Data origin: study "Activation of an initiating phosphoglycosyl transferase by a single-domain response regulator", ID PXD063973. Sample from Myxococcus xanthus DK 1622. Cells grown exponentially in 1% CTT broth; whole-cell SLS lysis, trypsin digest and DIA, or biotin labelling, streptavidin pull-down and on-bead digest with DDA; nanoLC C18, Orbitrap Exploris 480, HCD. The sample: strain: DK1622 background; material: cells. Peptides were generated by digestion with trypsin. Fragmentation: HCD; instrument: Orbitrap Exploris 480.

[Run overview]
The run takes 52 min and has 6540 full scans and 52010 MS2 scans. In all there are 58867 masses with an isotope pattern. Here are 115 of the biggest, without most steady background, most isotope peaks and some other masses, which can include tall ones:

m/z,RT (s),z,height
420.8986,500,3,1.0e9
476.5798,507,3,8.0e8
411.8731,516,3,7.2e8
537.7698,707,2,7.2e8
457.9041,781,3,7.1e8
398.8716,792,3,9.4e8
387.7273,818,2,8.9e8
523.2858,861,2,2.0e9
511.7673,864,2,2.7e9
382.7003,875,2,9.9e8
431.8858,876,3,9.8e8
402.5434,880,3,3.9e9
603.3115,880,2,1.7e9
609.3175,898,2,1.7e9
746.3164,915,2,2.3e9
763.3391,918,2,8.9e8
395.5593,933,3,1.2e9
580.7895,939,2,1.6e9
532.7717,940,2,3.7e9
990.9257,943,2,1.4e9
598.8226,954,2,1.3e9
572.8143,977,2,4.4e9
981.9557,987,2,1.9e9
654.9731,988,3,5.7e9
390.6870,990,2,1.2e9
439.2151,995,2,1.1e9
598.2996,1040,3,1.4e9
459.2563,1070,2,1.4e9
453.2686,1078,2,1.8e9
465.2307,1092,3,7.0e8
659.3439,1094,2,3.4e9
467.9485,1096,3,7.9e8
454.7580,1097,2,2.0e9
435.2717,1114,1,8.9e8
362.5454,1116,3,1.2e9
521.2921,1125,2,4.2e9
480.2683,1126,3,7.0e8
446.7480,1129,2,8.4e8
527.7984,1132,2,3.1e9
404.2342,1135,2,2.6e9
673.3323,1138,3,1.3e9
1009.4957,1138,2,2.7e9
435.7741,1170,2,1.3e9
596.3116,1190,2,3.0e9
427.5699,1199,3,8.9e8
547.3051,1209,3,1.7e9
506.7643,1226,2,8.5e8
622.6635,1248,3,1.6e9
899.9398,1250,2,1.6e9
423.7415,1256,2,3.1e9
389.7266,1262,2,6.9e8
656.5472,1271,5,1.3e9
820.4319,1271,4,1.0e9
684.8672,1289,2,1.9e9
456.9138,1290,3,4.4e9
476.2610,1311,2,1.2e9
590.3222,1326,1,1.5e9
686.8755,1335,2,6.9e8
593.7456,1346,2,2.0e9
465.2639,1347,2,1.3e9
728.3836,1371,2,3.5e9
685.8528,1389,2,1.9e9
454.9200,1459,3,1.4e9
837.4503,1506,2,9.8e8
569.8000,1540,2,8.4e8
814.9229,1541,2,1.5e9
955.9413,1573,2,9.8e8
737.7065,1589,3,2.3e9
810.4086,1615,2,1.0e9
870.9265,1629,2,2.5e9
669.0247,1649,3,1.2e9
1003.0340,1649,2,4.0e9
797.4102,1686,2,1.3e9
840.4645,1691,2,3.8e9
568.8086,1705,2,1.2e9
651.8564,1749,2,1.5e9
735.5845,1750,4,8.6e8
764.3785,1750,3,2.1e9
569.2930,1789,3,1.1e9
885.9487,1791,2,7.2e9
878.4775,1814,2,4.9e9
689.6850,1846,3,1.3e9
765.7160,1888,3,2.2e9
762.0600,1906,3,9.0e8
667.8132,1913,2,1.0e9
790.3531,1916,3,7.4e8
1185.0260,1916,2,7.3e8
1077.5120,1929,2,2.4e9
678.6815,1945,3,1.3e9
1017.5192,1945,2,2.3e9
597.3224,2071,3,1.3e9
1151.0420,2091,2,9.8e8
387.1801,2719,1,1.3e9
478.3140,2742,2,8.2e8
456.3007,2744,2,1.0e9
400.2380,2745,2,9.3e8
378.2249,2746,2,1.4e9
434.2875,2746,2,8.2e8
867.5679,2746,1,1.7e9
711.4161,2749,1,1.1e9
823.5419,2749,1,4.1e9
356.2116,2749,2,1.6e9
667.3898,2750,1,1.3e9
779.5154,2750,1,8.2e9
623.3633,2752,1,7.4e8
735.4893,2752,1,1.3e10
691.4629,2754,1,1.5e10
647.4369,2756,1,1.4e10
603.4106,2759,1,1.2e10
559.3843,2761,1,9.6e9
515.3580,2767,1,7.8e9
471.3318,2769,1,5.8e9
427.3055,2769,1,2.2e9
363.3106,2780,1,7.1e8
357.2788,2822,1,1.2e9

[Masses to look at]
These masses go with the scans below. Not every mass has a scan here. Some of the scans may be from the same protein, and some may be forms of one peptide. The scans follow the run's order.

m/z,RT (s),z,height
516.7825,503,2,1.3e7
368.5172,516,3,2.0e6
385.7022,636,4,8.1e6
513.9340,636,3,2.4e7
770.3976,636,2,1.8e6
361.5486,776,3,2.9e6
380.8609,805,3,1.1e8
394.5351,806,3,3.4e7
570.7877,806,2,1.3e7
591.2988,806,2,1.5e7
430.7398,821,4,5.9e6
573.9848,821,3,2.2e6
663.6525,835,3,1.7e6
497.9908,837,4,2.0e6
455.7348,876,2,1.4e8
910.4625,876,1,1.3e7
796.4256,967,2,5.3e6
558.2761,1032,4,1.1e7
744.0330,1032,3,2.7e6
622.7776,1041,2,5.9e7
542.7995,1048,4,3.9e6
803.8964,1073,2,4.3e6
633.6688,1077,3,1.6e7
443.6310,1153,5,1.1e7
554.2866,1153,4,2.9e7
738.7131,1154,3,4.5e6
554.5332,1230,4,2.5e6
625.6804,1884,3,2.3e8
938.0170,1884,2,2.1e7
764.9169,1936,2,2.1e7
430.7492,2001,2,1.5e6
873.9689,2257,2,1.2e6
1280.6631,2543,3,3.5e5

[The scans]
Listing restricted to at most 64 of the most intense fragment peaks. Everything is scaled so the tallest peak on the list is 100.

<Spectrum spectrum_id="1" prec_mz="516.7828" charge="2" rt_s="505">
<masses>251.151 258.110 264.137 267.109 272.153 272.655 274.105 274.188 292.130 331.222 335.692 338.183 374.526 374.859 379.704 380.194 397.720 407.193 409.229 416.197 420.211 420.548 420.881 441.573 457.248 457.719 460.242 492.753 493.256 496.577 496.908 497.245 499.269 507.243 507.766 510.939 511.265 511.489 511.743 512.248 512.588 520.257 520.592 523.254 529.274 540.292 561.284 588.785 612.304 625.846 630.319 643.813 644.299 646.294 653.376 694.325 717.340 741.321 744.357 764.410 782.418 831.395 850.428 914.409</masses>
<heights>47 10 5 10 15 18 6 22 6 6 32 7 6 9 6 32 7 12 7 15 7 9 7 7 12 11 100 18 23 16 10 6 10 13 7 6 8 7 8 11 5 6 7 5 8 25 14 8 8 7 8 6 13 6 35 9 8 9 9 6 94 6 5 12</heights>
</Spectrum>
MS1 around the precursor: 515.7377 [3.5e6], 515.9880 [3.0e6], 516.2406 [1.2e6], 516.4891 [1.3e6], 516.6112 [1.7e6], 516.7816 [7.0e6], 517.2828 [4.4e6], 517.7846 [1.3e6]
Best hit: IHEIHEVR (0.99)
From: Elongation factor G 1 (fusA1, Q1D9P5)
Identified fragments: b2 = 251.151, internal-HE = 267.109, y2 = 274.188, b3 = 380.194, y7(2+) = 460.242, y4 = 540.292, y5 = 653.376, y6-H2O = 764.410, y6 = 782.418

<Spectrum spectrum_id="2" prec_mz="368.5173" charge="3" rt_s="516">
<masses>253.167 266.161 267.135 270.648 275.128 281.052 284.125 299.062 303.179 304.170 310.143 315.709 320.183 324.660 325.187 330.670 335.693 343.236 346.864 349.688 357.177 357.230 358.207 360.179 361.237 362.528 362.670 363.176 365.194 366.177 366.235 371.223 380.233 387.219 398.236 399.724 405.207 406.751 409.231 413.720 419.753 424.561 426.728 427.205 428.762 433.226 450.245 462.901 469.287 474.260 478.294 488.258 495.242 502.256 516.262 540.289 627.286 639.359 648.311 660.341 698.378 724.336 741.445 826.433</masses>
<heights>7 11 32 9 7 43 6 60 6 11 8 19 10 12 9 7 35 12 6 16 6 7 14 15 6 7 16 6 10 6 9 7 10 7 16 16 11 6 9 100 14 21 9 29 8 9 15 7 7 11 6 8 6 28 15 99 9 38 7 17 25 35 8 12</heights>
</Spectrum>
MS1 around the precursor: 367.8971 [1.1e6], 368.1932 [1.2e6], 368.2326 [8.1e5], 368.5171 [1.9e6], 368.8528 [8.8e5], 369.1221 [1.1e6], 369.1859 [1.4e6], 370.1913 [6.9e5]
Best hit: LNHHPVQMQ (0.70) / other (0.30)
From: Elongation factor G 1 (fusA1, Q1D9P5), if the peptide is right
Identified fragments: b6(2+) = 349.688, b3 = 365.194, b7-NH3(2+) = 405.207, b7(2+) = 413.720, a4 = 474.260, b4 = 502.256, b6 = 698.378, b7 = 826.433

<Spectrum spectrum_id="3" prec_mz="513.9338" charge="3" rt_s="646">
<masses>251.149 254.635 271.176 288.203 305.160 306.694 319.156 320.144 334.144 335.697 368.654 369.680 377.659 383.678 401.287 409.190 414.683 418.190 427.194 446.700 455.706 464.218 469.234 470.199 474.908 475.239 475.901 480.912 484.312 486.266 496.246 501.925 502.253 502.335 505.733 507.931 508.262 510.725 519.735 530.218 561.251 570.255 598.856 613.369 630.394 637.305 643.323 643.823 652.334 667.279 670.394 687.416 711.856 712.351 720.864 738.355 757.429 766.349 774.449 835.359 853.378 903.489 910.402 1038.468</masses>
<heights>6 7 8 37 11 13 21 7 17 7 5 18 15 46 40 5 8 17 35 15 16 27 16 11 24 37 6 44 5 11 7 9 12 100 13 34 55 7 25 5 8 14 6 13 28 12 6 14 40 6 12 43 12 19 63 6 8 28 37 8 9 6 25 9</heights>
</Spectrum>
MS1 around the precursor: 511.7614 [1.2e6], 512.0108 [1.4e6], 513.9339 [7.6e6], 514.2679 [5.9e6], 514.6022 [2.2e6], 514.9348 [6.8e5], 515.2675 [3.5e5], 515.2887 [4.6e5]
Best hit: VHRDEESGQTIIR (0.99)
From: Elongation factor G 1 (fusA1, Q1D9P5)
Identified fragments: b4(2+) = 254.635, y2-NH3 = 271.176, y2 = 288.203, y5-H2O(2+) = 306.694, b5(2+) = 319.156, y6-NH3(2+) = 335.697, b6(2+) = 383.678, y3 = 401.287, b7-H2O(2+) = 418.190, b7(2+) = 427.194, b8-H2O(2+) = 446.700, b8(2+) = 455.706, y12(3+) = 480.912, y4 = 502.335, precursor-H2O(3+) = 507.931, b4 = 508.262, b9-H2O(2+) = 510.725, b9(2+) = 519.735, internal-RDEE = 530.218, b10-H2O(2+) = 561.251, b10(2+) = 570.255, y5-NH3 = 613.369, y5 = 630.394, b5 = 637.305, y11-H2O(2+) = 643.323, y11-NH3(2+) = 643.823, y11(2+) = 652.334, y6-NH3 = 670.394, y6 = 687.416, y12-H2O(2+) = 711.856, y12-NH3(2+) = 712.351, y12(2+) = 720.864, a6 = 738.355, b6 = 766.349, y7 = 774.449, b7 = 853.378, y8 = 903.489, b8 = 910.402, b9 = 1038.468

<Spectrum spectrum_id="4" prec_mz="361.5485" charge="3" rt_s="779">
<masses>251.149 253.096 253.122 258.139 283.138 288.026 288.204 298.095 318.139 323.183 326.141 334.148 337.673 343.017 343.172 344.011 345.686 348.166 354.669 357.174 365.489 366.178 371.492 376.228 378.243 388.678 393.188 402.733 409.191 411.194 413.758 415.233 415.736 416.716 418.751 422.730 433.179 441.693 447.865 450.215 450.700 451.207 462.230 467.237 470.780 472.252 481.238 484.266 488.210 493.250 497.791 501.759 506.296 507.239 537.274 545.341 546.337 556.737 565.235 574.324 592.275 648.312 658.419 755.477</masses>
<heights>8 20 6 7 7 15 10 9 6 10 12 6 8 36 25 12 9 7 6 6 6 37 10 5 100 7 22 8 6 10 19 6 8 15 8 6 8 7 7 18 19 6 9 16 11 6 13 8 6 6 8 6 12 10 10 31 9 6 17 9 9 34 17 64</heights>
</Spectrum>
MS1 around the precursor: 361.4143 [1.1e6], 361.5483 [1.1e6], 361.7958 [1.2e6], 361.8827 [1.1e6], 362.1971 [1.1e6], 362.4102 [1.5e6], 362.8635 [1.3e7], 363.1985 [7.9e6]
Best hit: AANAPIEKIR (0.99)
From: Elongation factor G 1 (fusA1, Q1D9P5)
Identified fragments: internal-NAP = 283.138, y2 = 288.204, y6(2+) = 378.243, y7(2+) = 413.758, y8(2+) = 470.780, y9-NH3(2+) = 497.791, y9(2+) = 506.296, y4 = 545.341, y5 = 658.419, y6 = 755.477

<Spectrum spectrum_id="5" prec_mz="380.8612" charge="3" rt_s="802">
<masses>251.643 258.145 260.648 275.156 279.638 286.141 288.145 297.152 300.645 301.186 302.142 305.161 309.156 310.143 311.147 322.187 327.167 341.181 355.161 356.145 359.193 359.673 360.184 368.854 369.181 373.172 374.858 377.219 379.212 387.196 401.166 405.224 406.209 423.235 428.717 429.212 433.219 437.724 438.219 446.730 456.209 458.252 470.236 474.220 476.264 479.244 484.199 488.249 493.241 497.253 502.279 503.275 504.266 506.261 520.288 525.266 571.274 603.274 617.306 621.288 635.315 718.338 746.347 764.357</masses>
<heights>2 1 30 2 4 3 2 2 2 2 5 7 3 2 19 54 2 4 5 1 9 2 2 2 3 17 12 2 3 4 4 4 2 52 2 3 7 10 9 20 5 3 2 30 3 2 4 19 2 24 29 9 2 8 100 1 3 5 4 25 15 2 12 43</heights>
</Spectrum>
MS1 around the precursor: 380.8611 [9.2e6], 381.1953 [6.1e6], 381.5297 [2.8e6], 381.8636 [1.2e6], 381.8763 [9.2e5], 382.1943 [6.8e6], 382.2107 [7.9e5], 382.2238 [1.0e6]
Best hit: FTKEDPTFR (0.99)
From: Elongation factor G 1 (fusA1, Q1D9P5)
Identified fragments: y4-H2O(2+) = 251.643, internal-KE = 258.145, y4(2+) = 260.648, b5-H2O(2+) = 302.142, y2-NH3 = 305.161, y5-H2O(2+) = 309.156, b5(2+) = 311.147, y2 = 322.187, internal-TKE-H2O = 341.181, internal-KED-H2O = 355.161, internal-TKE = 359.193, b6(2+) = 359.673, internal-KED = 373.172, precursor-H2O(3+) = 374.858, b3 = 377.219, y3-H2O = 405.224, y3-NH3 = 406.209, y3 = 423.235, y7-H2O(2+) = 437.724, y7-NH3(2+) = 438.219, y7(2+) = 446.730, internal-TKED = 474.220, b4-H2O = 488.249, y8(2+) = 497.253, y4-H2O = 502.279, b4 = 506.261, y4 = 520.288, b5-H2O = 603.274, y5-H2O = 617.306, b5 = 621.288, y5 = 635.315, b6 = 718.338, y6-H2O = 746.347, y6 = 764.357

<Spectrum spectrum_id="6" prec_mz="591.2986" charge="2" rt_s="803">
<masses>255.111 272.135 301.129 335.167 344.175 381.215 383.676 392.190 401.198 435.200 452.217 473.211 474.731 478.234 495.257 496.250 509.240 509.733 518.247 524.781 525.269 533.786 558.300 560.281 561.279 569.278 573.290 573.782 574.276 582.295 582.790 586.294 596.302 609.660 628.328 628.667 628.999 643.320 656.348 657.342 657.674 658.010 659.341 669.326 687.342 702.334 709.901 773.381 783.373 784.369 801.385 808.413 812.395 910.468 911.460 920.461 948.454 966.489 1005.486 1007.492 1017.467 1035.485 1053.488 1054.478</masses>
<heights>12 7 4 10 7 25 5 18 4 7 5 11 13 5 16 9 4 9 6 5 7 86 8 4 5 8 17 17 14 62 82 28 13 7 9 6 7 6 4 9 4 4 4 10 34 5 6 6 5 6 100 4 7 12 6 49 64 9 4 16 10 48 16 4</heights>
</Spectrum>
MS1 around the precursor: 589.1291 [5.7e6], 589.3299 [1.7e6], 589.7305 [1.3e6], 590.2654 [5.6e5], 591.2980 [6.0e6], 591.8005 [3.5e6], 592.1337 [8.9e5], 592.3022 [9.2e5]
Best hit: DRSNLTNFSK (0.99)
From: Elongation factor G 1 (fusA1, Q1D9P5)
Identified fragments: b2-NH3 = 255.111, b2 = 272.135, b6-H2O(2+) = 335.167, b6(2+) = 344.175, y3 = 381.215, b7-H2O(2+) = 392.190, b7(2+) = 401.198, b4 = 473.211, b8(2+) = 474.731, y4-NH3 = 478.234, y4 = 495.257, b9-H2O(2+) = 509.240, b9-NH3(2+) = 509.733, b9(2+) = 518.247, y9-H2O(2+) = 524.781, y9-NH3(2+) = 525.269, y9(2+) = 533.786, a5 = 558.300, precursor-H2O(2+) = 582.295, precursor-NH3(2+) = 582.790, b5 = 586.294, y5 = 596.302, b6-H2O = 669.326, b6 = 687.342, b7-H2O = 783.373, b7 = 801.385, y8 = 910.468, a8 = 920.461, b8 = 948.454, a9 = 1007.492, b9-H2O = 1017.467, b9 = 1035.485

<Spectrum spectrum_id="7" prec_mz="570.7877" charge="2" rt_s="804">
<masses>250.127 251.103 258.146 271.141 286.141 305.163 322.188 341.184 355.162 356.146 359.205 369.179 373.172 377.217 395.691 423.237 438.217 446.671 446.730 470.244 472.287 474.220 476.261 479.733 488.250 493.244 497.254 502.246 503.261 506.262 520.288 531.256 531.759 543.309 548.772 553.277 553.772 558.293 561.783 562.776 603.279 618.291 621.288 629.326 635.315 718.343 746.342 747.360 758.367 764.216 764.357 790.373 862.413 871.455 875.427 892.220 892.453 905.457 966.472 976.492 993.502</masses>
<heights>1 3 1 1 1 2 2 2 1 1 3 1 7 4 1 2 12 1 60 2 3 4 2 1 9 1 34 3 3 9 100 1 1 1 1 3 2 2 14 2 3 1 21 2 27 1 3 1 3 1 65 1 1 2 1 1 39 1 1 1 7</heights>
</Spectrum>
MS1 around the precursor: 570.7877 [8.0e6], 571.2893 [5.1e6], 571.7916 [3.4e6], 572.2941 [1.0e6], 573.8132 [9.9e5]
The same neutral mass as scan 5, in a different charge state and at about the same time. Shared peaks include scan 5's b6, y2, y3, y4, y5, y6, y7(2+) and y8(2+).
Best hit: FTKEDPTFR (0.99)
From: Elongation factor G 1 (fusA1, Q1D9P5)
Identified fragments: internal-KE = 258.146, y2-NH3 = 305.163, y2 = 322.188, internal-KED-H2O = 355.162, b3-H2O = 359.205, internal-KED = 373.172, b3 = 377.217, y3 = 423.237, y7-NH3(2+) = 438.217, y7(2+) = 446.730, internal-TKED = 474.220, b4-H2O = 488.250, y8(2+) = 497.254, y4-NH3 = 503.261, b4 = 506.262, y4 = 520.288, precursor-H2O(2+) = 561.783, b5-H2O = 603.279, y5-NH3 = 618.291, b5 = 621.288, y5 = 635.315, b6 = 718.343, y6-H2O = 746.342, y6 = 764.357, y7-NH3 = 875.427, y7 = 892.453, y8 = 993.502
Likely co-fragmented peptide: GAAALEAGPGEAK, 2+, precursor 571.30. Ions: b4 = 271.141, y7 = 629.326, y8 = 758.367, y9 = 871.455

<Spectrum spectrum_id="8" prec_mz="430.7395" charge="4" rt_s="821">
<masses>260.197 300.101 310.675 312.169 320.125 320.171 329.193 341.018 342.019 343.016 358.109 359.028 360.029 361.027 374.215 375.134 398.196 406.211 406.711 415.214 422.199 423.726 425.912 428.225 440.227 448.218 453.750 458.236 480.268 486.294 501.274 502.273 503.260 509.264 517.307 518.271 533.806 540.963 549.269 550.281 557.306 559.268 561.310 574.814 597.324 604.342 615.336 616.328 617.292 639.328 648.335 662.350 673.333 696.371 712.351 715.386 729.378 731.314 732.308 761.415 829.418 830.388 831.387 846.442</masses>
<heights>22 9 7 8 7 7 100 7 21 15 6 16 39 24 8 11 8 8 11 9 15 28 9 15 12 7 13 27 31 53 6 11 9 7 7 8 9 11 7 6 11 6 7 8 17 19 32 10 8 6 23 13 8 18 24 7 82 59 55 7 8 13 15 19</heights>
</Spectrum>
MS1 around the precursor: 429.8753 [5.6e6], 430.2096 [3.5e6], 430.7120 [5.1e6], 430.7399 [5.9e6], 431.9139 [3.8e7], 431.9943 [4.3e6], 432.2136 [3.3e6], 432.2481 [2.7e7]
Best hit: VTKGDFIINQSNQKK (0.99)
From: Elongation factor G 1 (fusA1, Q1D9P5)
Identified fragments: y7-NH3(2+) = 415.214, y7(2+) = 423.726, y8(2+) = 480.268, b5 = 501.274, y4 = 517.307, y14(3+) = 540.963, y5 = 604.342, b6 = 648.335, y12(2+) = 696.371, b7 = 761.415, y7-NH3 = 829.418, y7 = 846.442
Likely co-fragmented peptide: MNEPEIK, 2+, precursor 430.71. Ions: y2 = 260.197, b3 = 375.134, y4 = 486.294, y5 = 615.336, y6 = 729.378

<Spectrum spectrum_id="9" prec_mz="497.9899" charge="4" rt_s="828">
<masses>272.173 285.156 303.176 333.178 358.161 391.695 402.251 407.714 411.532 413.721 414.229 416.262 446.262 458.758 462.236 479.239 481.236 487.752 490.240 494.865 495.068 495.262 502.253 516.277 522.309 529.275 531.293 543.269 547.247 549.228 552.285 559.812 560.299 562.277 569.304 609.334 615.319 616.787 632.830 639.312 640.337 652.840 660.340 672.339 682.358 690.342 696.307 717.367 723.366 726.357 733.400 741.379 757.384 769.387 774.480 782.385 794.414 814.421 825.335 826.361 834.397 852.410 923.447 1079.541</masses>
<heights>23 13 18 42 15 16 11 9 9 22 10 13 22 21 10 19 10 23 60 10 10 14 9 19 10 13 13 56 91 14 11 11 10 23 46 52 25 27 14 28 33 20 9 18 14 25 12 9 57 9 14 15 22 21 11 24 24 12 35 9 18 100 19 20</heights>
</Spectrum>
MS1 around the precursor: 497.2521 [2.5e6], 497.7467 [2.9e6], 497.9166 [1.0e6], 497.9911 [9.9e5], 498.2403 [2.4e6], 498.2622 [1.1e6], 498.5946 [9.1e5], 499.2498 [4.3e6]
Best hit: LNHHPVQMQM[Oxidation]PIGAEDR (0.90)
From: Elongation factor G 1 (fusA1, Q1D9P5)
Identified fragments: b10(3+) = 411.532, b7(2+) = 413.721, b8(2+) = 479.239, b4 = 502.253, b9(2+) = 543.269, y5 = 547.247, b10(2+) = 616.787, y7 = 757.384

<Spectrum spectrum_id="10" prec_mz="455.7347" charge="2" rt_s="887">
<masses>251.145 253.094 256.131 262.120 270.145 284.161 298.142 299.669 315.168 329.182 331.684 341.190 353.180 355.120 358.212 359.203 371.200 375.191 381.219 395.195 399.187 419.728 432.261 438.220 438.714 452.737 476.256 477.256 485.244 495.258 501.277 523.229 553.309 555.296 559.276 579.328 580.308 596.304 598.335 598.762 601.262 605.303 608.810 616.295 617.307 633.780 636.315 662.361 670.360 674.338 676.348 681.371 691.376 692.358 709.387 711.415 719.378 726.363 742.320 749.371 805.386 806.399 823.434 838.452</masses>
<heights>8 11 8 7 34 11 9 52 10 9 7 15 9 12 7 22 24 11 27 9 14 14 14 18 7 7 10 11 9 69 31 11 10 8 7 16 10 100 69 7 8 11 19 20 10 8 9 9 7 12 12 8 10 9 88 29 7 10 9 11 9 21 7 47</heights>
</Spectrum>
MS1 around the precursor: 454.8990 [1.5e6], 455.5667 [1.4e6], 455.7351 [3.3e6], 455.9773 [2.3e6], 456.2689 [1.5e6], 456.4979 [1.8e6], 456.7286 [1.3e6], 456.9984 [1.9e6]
Against scan 6, the neutral mass is about 271.13 Da lighter. Shared peaks include scan 6's y3, y4 and y5. Moved by the same mass: scan 6's b5 to 315.168 (b3 here).
Best hit: SNLTNFSK (0.99)
From: Elongation factor G 1 (fusA1, Q1D9P5)
Identified fragments: b3-NH3 = 298.142, b3 = 315.168, internal-NLT = 329.182, y3 = 381.219, b4-NH3 = 399.187, y4 = 495.258, y5 = 596.304, y6-H2O = 691.376, y6-NH3 = 692.358, y6 = 709.387, y7-NH3 = 806.399, y7 = 823.434

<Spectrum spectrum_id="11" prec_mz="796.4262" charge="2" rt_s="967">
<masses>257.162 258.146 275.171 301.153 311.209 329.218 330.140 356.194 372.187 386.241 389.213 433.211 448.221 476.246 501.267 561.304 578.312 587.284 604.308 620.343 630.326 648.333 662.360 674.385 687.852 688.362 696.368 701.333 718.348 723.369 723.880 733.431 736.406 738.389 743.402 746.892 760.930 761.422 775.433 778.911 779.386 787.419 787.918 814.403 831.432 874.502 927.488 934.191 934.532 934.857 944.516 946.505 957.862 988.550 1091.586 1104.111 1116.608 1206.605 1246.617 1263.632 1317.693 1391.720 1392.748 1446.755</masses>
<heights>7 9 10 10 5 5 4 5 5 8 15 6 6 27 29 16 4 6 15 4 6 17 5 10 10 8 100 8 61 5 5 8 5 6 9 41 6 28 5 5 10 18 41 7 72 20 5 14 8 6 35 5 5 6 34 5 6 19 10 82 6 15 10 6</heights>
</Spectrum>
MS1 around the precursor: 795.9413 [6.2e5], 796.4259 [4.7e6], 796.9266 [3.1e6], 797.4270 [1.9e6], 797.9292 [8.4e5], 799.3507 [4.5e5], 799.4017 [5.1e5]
Against scan 8, the neutral mass is about 128.09 Da lighter. Recurring here: that scan's b5, b6 and b7. Shifted by that mass: scan 8's y4 to 389.213 (y3 here), y5 to 476.246 (y4 here), y7 to 718.348 (y6 here).
Best hit: VTKGDFIINQSNQK (0.99)
From: Elongation factor G 1 (fusA1, Q1D9P5)
Identified fragments: y2-H2O = 257.162, y2-NH3 = 258.146, y2 = 275.171, internal-KGD = 301.153, b3-H2O = 311.209, b3 = 329.218, internal-NQS = 330.140, internal-INQ = 356.194, y3-NH3 = 372.187, b4 = 386.241, y3 = 389.213, internal-GDFI = 433.211, internal-KGDF = 448.221, y4 = 476.246, b5 = 501.267, y5-NH3 = 587.284, y5 = 604.308, a6 = 620.343, b6-H2O = 630.326, b6 = 648.333, y12-NH3(2+) = 687.852, y12(2+) = 696.368, y6 = 718.348, b13(2+) = 723.369, y13-NH3(2+) = 738.389, b7-H2O = 743.402, y13(2+) = 746.892, b7 = 761.422, precursor-H2O(2+) = 787.419, precursor-NH3(2+) = 787.918, y7-NH3 = 814.403, y7 = 831.432, b8 = 874.502, y8-NH3 = 927.488, y8 = 944.516, b9 = 988.550, y9 = 1091.586, b10 = 1116.608, y10 = 1206.605, y11-NH3 = 1246.617, y11 = 1263.632, b12 = 1317.693, y12 = 1391.720

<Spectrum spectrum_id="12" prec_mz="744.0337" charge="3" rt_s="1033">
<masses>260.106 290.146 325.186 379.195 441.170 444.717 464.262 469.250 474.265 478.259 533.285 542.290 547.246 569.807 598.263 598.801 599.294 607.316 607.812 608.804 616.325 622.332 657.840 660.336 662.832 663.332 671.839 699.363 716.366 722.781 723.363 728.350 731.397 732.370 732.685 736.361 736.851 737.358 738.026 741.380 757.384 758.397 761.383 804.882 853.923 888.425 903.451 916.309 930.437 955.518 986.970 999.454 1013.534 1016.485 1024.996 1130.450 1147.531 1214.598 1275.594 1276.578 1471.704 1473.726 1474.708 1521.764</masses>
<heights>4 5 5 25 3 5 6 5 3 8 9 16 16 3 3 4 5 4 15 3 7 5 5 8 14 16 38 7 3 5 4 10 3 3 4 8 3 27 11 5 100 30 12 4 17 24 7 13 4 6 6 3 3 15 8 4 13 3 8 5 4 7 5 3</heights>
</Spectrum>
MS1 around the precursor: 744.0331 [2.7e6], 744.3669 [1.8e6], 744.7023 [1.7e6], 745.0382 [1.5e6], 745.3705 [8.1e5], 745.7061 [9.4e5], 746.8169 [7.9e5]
Relative to scan 9, this peptide measures about 241.15 Da heavier. Recurring here: scan 9's y5 and y7. Moved by the same mass, divided by the ion's charge: that scan's b10(2+) to 737.358 (b12(2+) here).
Best hit: EKLNHHPVQMQMPIGAEDR (0.99)
From: Elongation factor G 1 (fusA1, Q1D9P5)
Identified fragments: internal-QM = 260.106, y2 = 290.146, internal-PVQ = 325.186, y7(2+) = 379.195, y8(2+) = 444.717, b8-H2O(2+) = 469.250, b8(2+) = 478.259, b9-H2O(2+) = 533.285, b9(2+) = 542.290, y5 = 547.246, b10-H2O(2+) = 598.801, b10-NH3(2+) = 599.294, b10(2+) = 607.812, b5 = 622.332, y6 = 660.336, b11-H2O(2+) = 662.832, b11-NH3(2+) = 663.332, b11(2+) = 671.839, b12-H2O(2+) = 728.350, y13(2+) = 736.361, b12(2+) = 737.358, precursor-H2O(3+) = 738.026, b6-H2O = 741.380, y7 = 757.384, y14(2+) = 804.882, y8 = 888.425, y16(2+) = 930.437, b8 = 955.518, y17(2+) = 986.970, y9-NH3 = 999.454, y9 = 1016.485, y10 = 1147.531, b10 = 1214.598, y11 = 1275.594, y13 = 1471.704, b12 = 1473.726

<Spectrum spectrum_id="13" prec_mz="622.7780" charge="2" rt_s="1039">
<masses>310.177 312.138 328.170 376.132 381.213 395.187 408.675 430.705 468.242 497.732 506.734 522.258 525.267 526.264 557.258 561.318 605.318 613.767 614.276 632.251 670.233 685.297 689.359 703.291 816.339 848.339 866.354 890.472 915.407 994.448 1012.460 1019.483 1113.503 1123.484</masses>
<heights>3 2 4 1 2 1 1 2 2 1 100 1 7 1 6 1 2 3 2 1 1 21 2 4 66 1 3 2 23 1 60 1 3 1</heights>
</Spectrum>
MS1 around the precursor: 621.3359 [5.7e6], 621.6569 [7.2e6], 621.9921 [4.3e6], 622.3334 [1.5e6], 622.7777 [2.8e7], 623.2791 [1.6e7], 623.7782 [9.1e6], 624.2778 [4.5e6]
Best hit: MTPVMC[Carbamidomethyl]GSAYK (0.99)
From: Elongation factor G 1 (fusA1, Q1D9P5)
Identified fragments: y2 = 310.177, b3-H2O = 312.138, internal-PVM = 328.170, y3 = 381.213, y7(2+) = 408.675, y4 = 468.242, y9-H2O(2+) = 497.732, y9(2+) = 506.734, y5 = 525.267, y10(2+) = 557.258, precursor-H2O(2+) = 613.767, internal-PVMC[Carbamidomethyl]GS = 632.251, y6 = 685.297, y7 = 816.339, y8 = 915.407, y9-H2O = 994.448, y9 = 1012.460, y10 = 1113.503

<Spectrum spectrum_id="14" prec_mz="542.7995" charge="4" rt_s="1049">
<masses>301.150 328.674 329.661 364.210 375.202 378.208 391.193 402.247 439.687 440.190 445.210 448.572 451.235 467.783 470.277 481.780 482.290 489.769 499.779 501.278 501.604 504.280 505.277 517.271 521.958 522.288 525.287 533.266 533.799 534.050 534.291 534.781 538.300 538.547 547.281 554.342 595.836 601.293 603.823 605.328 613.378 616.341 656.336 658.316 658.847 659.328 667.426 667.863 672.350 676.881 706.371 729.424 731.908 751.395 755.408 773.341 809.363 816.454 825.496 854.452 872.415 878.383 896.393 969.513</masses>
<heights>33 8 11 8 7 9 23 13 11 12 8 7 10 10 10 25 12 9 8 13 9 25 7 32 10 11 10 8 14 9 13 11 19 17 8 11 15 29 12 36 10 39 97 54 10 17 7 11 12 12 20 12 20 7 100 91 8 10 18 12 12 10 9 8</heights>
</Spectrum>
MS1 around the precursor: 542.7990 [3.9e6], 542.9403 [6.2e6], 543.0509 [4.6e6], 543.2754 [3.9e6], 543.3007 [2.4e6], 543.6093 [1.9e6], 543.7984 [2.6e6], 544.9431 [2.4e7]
Best hit: IRNIGISAHIDSGKTTLSER (0.99)
From: Elongation factor G 1 (fusA1, Q1D9P5)
Identified fragments: y3 = 391.193, y12(3+) = 448.572, b9(2+) = 481.780, y9(2+) = 489.769, y4 = 504.280, b15(3+) = 521.958, b15(3+) isotope = 522.288, precursor-H2O(4+) = 538.300, precursor-NH3(4+) = 538.547, y10(2+) = 547.281, b5 = 554.342, b11(2+) = 595.836, y11(2+) = 603.823, y5 = 605.328, b13-H2O(2+) = 658.847, b6 = 667.426, b13(2+) = 667.863, y12(2+) = 672.350, y6 = 706.371, b14(2+) = 731.908, y14(2+) = 751.395, y7-H2O = 816.454, b8 = 825.496
Likely co-fragmented peptide: VRDVADVVDGPEEAR, 3+, precursor 542.94. Ions: y3 = 375.202, y5 = 601.293, b6 = 656.336, y6 = 658.316, b7 = 755.408, y7 = 773.341, y8 = 872.415

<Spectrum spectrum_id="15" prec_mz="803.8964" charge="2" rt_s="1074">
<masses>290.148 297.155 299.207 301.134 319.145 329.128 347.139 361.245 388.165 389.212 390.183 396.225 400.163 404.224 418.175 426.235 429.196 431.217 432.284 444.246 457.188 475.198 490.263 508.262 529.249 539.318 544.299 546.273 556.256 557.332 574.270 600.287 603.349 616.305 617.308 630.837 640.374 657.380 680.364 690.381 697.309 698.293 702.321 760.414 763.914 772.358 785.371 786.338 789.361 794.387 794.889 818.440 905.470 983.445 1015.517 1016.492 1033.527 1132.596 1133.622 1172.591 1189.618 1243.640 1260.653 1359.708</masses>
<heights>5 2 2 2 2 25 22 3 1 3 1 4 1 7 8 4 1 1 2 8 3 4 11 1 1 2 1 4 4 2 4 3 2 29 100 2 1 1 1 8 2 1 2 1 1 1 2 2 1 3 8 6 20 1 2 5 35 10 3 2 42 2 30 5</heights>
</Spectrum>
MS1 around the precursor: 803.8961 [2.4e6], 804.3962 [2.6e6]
Best hit: C[Carbamidomethyl]SVAGVQSQSITVDR (0.99)
From: Elongation factor G 1 (fusA1, Q1D9P5)
Identified fragments: y2 = 290.148, a3 = 319.145, b3-H2O = 329.128, b3 = 347.139, y3 = 389.212, a4 = 390.183, b4-H2O = 400.163, b4 = 418.175, b5-H2O = 457.188, b5 = 475.198, y4 = 490.263, y9-H2O(2+) = 508.262, a6 = 546.273, b6-H2O = 556.256, b6 = 574.270, y5 = 603.349, y12(2+) = 630.837, y13(2+) = 680.364, y6 = 690.381, b7 = 702.321, b8 = 789.361, precursor-H2O(2+) = 794.889, y7 = 818.440, y8 = 905.470, y9-H2O = 1015.517, y9-NH3 = 1016.492, y9 = 1033.527, y10 = 1132.596, y11-NH3 = 1172.591, y11 = 1189.618, y12-NH3 = 1243.640, y12 = 1260.653, y13 = 1359.708

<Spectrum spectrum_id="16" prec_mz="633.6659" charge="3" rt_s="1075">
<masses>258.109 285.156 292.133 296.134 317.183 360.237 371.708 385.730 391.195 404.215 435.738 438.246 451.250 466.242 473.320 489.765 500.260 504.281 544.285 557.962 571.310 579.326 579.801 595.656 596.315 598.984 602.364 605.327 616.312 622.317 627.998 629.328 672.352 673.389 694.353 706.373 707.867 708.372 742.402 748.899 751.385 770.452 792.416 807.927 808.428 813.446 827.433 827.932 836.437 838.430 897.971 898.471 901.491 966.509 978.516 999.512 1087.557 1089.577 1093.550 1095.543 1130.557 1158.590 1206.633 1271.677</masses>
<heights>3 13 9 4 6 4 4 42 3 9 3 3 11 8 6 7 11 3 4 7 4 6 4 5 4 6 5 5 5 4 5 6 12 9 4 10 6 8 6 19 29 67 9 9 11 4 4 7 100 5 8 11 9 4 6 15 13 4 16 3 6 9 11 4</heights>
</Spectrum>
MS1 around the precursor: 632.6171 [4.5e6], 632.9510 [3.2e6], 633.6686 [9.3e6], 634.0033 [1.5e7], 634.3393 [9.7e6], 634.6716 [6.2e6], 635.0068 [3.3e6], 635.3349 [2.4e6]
Relative to scan 14, this peptide measures about 269.19 Da lighter. Shared peaks include scan 14's y3, y4, y5, y6, y9(2+), y12(2+) and y14(2+). Moved by the same mass: scan 14's b5 to 285.156 (b3 here).
Best hit: NIGISAHIDSGKTTLSER (0.90)
From: Elongation factor G 1 (fusA1, Q1D9P5)
Identified fragments: b3 = 285.156, internal-SAH = 296.134, y3 = 391.195, y9(2+) = 489.765, y4 = 504.281, y16(3+) = 557.962, y17(3+) = 595.656, y5 = 605.327, precursor-NH3(3+) = 627.998, y12(2+) = 672.352, y6 = 706.373, y13(2+) = 707.867, y13(2+) isotope = 708.372, y14(2+) = 751.385, y15(2+) = 807.927, y15(2+) isotope = 808.428, y16-H2O(2+) = 827.433, y16-NH3(2+) = 827.932, y16(2+) = 836.437, y9 = 978.516, y10 = 1093.550, y11 = 1206.633

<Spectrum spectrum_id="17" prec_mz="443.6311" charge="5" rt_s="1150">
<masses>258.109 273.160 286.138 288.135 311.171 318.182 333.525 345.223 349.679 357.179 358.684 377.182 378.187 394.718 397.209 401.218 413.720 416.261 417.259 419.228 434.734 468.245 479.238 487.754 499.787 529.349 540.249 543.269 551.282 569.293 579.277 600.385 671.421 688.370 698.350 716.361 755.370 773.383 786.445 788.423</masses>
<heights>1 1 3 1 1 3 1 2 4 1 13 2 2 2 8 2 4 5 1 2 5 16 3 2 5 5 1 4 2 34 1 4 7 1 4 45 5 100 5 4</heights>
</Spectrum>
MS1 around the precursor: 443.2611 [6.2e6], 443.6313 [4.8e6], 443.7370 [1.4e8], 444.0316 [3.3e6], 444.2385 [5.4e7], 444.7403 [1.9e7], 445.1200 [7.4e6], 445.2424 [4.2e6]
Relative to scan 9, this peptide measures about 225.19 Da heavier. The peaks in common include that scan's b7(2+), b8(2+) and b9(2+).
Best hit: LNHHPVQMQMPIGAEDRLK (0.90)
From: Elongation factor G 1 (fusA1, Q1D9P5)
Identified fragments: y9(3+) = 333.525, y7(2+) = 394.718, b7(2+) = 413.720, b8(2+) = 479.238, y9(2+) = 499.787, b9(2+) = 543.269, y7 = 788.423
Likely co-fragmented peptide: VDAALAGIR, 2+, precursor 443.26. Ions: b3 = 286.138, y3 = 345.223, b4 = 357.179, y4 = 416.261, y5 = 529.349, y6 = 600.385, y7 = 671.421, y8 = 786.445

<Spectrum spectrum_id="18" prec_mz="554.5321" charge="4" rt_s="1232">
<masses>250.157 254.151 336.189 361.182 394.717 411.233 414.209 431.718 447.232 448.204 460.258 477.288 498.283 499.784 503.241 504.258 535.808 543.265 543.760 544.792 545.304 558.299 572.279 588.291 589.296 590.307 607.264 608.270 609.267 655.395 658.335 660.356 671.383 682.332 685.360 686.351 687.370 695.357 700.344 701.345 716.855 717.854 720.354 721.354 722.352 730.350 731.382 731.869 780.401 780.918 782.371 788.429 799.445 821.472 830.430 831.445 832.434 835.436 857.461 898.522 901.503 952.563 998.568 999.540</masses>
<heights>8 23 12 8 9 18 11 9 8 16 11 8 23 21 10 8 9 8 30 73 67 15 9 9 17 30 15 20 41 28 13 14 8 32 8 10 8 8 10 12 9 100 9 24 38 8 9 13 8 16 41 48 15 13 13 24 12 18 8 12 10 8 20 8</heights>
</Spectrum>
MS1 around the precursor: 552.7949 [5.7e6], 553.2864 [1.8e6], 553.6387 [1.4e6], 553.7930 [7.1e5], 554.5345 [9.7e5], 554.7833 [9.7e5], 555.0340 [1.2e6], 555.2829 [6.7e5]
Against scan 17, the neutral mass is about 0.98 Da heavier. The peaks in common include scan 17's y7, y7(2+) and y9(2+). Shifted by that mass, divided by the ion's charge: scan 17's b7(2+) to 414.209, b9(2+) to 543.760.
Best hit: LN[Deamidated]HHPVQMQMPIGAEDRLK (0.80) / other (0.20)
From: Elongation factor G 1 (fusA1, Q1D9P5), if the peptide is right
Identified fragments: y7(2+) = 394.717, b7(2+) = 414.209, y9(2+) = 499.784, b4 = 503.241, b9(2+) = 543.760, y5 = 660.356, b6-NH3 = 682.332, y12-NH3(2+) = 686.351, y18(3+) = 701.345, y7 = 788.429, y8 = 901.503, y9 = 998.568

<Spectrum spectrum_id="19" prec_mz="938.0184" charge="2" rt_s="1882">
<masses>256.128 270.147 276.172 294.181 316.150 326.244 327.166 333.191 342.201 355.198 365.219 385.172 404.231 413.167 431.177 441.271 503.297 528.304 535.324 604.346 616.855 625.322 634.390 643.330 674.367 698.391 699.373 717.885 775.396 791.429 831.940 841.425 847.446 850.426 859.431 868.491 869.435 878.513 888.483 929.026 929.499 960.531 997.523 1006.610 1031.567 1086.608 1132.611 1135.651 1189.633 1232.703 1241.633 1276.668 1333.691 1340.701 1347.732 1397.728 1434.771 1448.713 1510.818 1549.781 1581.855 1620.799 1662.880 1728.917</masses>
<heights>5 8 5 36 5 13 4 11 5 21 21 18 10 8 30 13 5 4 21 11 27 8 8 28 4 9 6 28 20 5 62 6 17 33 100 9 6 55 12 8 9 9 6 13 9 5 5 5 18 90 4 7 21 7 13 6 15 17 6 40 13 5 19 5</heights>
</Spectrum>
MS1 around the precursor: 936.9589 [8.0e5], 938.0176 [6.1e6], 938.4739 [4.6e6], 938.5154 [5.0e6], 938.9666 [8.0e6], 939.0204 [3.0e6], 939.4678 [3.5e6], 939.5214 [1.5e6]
Best hit: VILDSDPEKPFVGLAFK (0.99)
From: Elongation factor G 1 (fusA1, Q1D9P5)
Identified fragments: y2-H2O = 276.172, y2 = 294.181, internal-LDS = 316.150, b3 = 326.244, internal-ILD = 342.201, internal-PEK = 355.198, y3 = 365.219, internal-LDSD = 431.177, b4 = 441.271, b5 = 528.304, y5 = 535.324, y11(2+) = 616.855, b6-H2O = 625.322, y6 = 634.390, b6 = 643.330, y12(2+) = 674.367, internal-PEKPFV = 698.391, b13(2+) = 699.373, y13(2+) = 717.885, y14(2+) = 775.396, b15(2+) = 791.429, y15(2+) = 831.940, y8 = 878.513, y16(2+) = 888.483, precursor-NH3(2+) = 929.499, b9 = 997.523, y9 = 1006.610, y10 = 1135.651, y11 = 1232.703, b11 = 1241.633, b12 = 1340.701, y12 = 1347.732, b13 = 1397.728, y13 = 1434.771, b14 = 1510.818, y14 = 1549.781, b15 = 1581.855, y15 = 1662.880, b16 = 1728.917

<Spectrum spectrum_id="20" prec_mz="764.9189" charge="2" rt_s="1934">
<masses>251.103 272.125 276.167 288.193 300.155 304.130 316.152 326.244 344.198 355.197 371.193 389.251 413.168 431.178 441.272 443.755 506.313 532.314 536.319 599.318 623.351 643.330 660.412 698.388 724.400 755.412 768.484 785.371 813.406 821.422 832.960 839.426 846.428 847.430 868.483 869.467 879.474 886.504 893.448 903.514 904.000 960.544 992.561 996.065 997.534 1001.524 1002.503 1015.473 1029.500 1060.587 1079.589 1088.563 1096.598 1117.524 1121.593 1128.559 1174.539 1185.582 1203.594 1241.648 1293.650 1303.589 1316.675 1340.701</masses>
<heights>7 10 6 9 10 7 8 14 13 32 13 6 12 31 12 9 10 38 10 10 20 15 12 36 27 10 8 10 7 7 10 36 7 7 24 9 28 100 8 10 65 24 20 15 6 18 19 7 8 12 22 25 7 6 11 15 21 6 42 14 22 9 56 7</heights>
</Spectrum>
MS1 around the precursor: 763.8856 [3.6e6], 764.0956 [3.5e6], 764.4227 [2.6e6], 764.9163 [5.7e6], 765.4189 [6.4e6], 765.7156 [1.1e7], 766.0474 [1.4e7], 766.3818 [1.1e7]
Against scan 19, this peptide measures about 346.20 Da lighter. Shared peaks include that scan's b3, b4, b6, b11 and b12. Moved by the same mass, divided by the ion's charge: that scan's y6 to 288.193 (y3 here), y8 to 532.314 (y5 here), y9 to 660.412 (y6 here), y11 to 886.504 (y8 here), y11(2+) to 443.755 (y8(2+) here).
Best hit: VILDSDPEKPFVGL (0.99)
From: Elongation factor G 1 (fusA1, Q1D9P5)
Identified fragments: y3 = 288.193, internal-LDS = 316.152, b3 = 326.244, internal-PFV = 344.198, internal-PEK = 355.197, internal-LDSD = 431.178, b4 = 441.272, y8(2+) = 443.755, y5 = 532.314, internal-PEKPF = 599.318, b6 = 643.330, y6 = 660.412, internal-PEKPFV = 698.388, y8 = 886.504, y9 = 1001.524, y10 = 1088.563, y11-H2O = 1185.582, y11 = 1203.594, b11 = 1241.648, y12 = 1316.675, b12 = 1340.701

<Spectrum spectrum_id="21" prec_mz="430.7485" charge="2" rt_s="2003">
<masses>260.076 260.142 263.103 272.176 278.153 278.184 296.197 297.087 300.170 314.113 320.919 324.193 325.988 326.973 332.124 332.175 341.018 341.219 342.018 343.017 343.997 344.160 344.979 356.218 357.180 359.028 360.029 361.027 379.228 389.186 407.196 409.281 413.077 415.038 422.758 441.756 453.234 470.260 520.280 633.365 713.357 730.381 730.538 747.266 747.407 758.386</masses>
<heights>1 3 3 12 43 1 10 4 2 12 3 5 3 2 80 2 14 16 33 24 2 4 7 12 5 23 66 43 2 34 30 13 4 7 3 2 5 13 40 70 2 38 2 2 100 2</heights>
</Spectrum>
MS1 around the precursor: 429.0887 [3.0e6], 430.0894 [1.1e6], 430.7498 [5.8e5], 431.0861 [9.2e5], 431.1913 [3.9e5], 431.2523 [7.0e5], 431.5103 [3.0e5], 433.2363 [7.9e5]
Best hit: INLIEMK (0.99)
From: Elongation factor G 1 (fusA1, Q1D9P5)
Identified fragments: y2-H2O = 260.142, y2 = 278.153, b3-NH3 = 324.193, b3 = 341.219, internal-LIE = 356.218, y3-H2O = 389.186, y3 = 407.196, internal-NLIE = 470.260, y4 = 520.280, y5 = 633.365, y6-NH3 = 730.381, y6 = 747.407

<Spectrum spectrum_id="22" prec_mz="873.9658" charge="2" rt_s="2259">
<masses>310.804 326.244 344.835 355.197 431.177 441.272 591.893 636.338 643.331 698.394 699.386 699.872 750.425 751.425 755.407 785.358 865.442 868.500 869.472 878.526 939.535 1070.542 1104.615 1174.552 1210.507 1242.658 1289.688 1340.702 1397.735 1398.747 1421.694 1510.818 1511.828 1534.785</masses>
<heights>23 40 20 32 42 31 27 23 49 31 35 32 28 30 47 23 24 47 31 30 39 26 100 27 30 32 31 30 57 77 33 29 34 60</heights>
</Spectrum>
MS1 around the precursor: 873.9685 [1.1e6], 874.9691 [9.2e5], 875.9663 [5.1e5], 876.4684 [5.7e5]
Compared with scan 19, the neutral mass is about 128.11 Da lighter. The peaks in common include scan 19's b3, b4, b6, b12, b13 and b14. Moved by the same mass: scan 19's y8 to 750.425 (y7 here), y11 to 1104.615 (y10 here), y14 to 1421.694 (y13 here), y15 to 1534.785 (y14 here).
Best hit: VILDSDPEKPFVGLAF (0.99)
From: Elongation factor G 1 (fusA1, Q1D9P5)
Identified fragments: b3 = 326.244, internal-PEK = 355.197, internal-LDSD = 431.177, b4 = 441.272, b6 = 643.331, internal-PEKPFV = 698.394, y7 = 750.425, y8 = 878.526, y10 = 1104.615, b12 = 1340.702, b13 = 1397.735, b13 isotope = 1398.747, y13 = 1421.694, b14 = 1510.818, b14 isotope = 1511.828, y14 = 1534.785

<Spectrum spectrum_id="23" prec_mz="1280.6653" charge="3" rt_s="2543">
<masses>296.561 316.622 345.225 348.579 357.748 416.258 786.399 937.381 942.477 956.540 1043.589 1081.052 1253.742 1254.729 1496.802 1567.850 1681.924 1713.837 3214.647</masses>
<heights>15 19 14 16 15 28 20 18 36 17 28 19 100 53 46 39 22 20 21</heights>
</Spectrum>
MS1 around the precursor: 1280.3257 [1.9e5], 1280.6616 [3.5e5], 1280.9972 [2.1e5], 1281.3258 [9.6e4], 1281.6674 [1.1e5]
Best hit: RQQMIEGVAEVDDQLGELFLADQPISNEALIAAVR via the M+1 peak (0.85) / RQQMIEGVAEVDDQLGELFLADEPISNEALIAAVR (0.05)
From: Elongation factor G 1 (fusA1, Q1D9P5)
Identified fragments (first sequence): y3 = 345.225, y4 = 416.258, b6 = 786.399, b8 = 942.477, y9 = 956.540, y10 = 1043.589, y12 = 1253.742, y14 = 1496.802, y15 = 1567.850

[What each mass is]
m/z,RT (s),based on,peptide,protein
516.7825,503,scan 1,IHEIHEVR,fusA1
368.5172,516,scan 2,LNHHPVQMQ (uncertain),"fusA1, if the peptide is right"
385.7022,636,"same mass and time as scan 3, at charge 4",VHRDEESGQTIIR,fusA1
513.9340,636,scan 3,VHRDEESGQTIIR,fusA1
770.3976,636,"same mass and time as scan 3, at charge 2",VHRDEESGQTIIR,fusA1
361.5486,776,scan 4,AANAPIEKIR,fusA1
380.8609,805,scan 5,FTKEDPTFR,fusA1
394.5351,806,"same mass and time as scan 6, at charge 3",DRSNLTNFSK,fusA1
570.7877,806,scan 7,FTKEDPTFR,fusA1
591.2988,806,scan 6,DRSNLTNFSK,fusA1
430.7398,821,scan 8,VTKGDFIINQSNQKK,fusA1
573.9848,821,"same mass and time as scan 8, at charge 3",VTKGDFIINQSNQKK,fusA1
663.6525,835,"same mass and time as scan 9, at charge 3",LNHHPVQMQM[Oxidation]PIGAEDR,fusA1
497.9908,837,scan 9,LNHHPVQMQM[Oxidation]PIGAEDR,fusA1
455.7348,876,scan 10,SNLTNFSK,fusA1
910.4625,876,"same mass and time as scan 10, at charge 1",SNLTNFSK,fusA1
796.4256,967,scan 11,VTKGDFIINQSNQK,fusA1
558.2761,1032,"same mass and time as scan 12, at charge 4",EKLNHHPVQMQMPIGAEDR,fusA1
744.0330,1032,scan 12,EKLNHHPVQMQMPIGAEDR,fusA1
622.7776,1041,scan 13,MTPVMC[Carbamidomethyl]GSAYK,fusA1
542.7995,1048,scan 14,IRNIGISAHIDSGKTTLSER,fusA1
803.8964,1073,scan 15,C[Carbamidomethyl]SVAGVQSQSITVDR,fusA1
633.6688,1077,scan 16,NIGISAHIDSGKTTLSER,fusA1
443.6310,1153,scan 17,LNHHPVQMQMPIGAEDRLK,fusA1
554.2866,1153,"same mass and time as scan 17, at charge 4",LNHHPVQMQMPIGAEDRLK,fusA1
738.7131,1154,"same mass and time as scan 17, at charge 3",LNHHPVQMQMPIGAEDRLK,fusA1
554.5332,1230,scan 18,LN[Deamidated]HHPVQMQMPIGAEDRLK (uncertain),"fusA1, if the peptide is right"
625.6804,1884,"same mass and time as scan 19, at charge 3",VILDSDPEKPFVGLAFK,fusA1
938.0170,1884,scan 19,VILDSDPEKPFVGLAFK,fusA1
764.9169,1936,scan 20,VILDSDPEKPFVGL,fusA1
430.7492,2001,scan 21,INLIEMK,fusA1
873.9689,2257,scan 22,VILDSDPEKPFVGLAF,fusA1
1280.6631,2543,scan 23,RQQMIEGVAEVDDQLGELFLADQPISNEALIAAVR via the M+1 peak,fusA1

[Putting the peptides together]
- Scans 1, 3, 4, 5, 6, 7, 8, 9, 10, 11, 12, 13, 14, 15, 16, 17, 19, 20, 21, 22 and 23: 20 peptides of Elongation factor G 1 (fusA1, Q1D9P5). These scans cover residues 2-29, 37-44, 110-124, 156-176, 179-185, 214-248, 256-266, 301-317, 336-350, 416-425 and 430-451 of its 704 residues. Scans 2 and 18 may belong here too.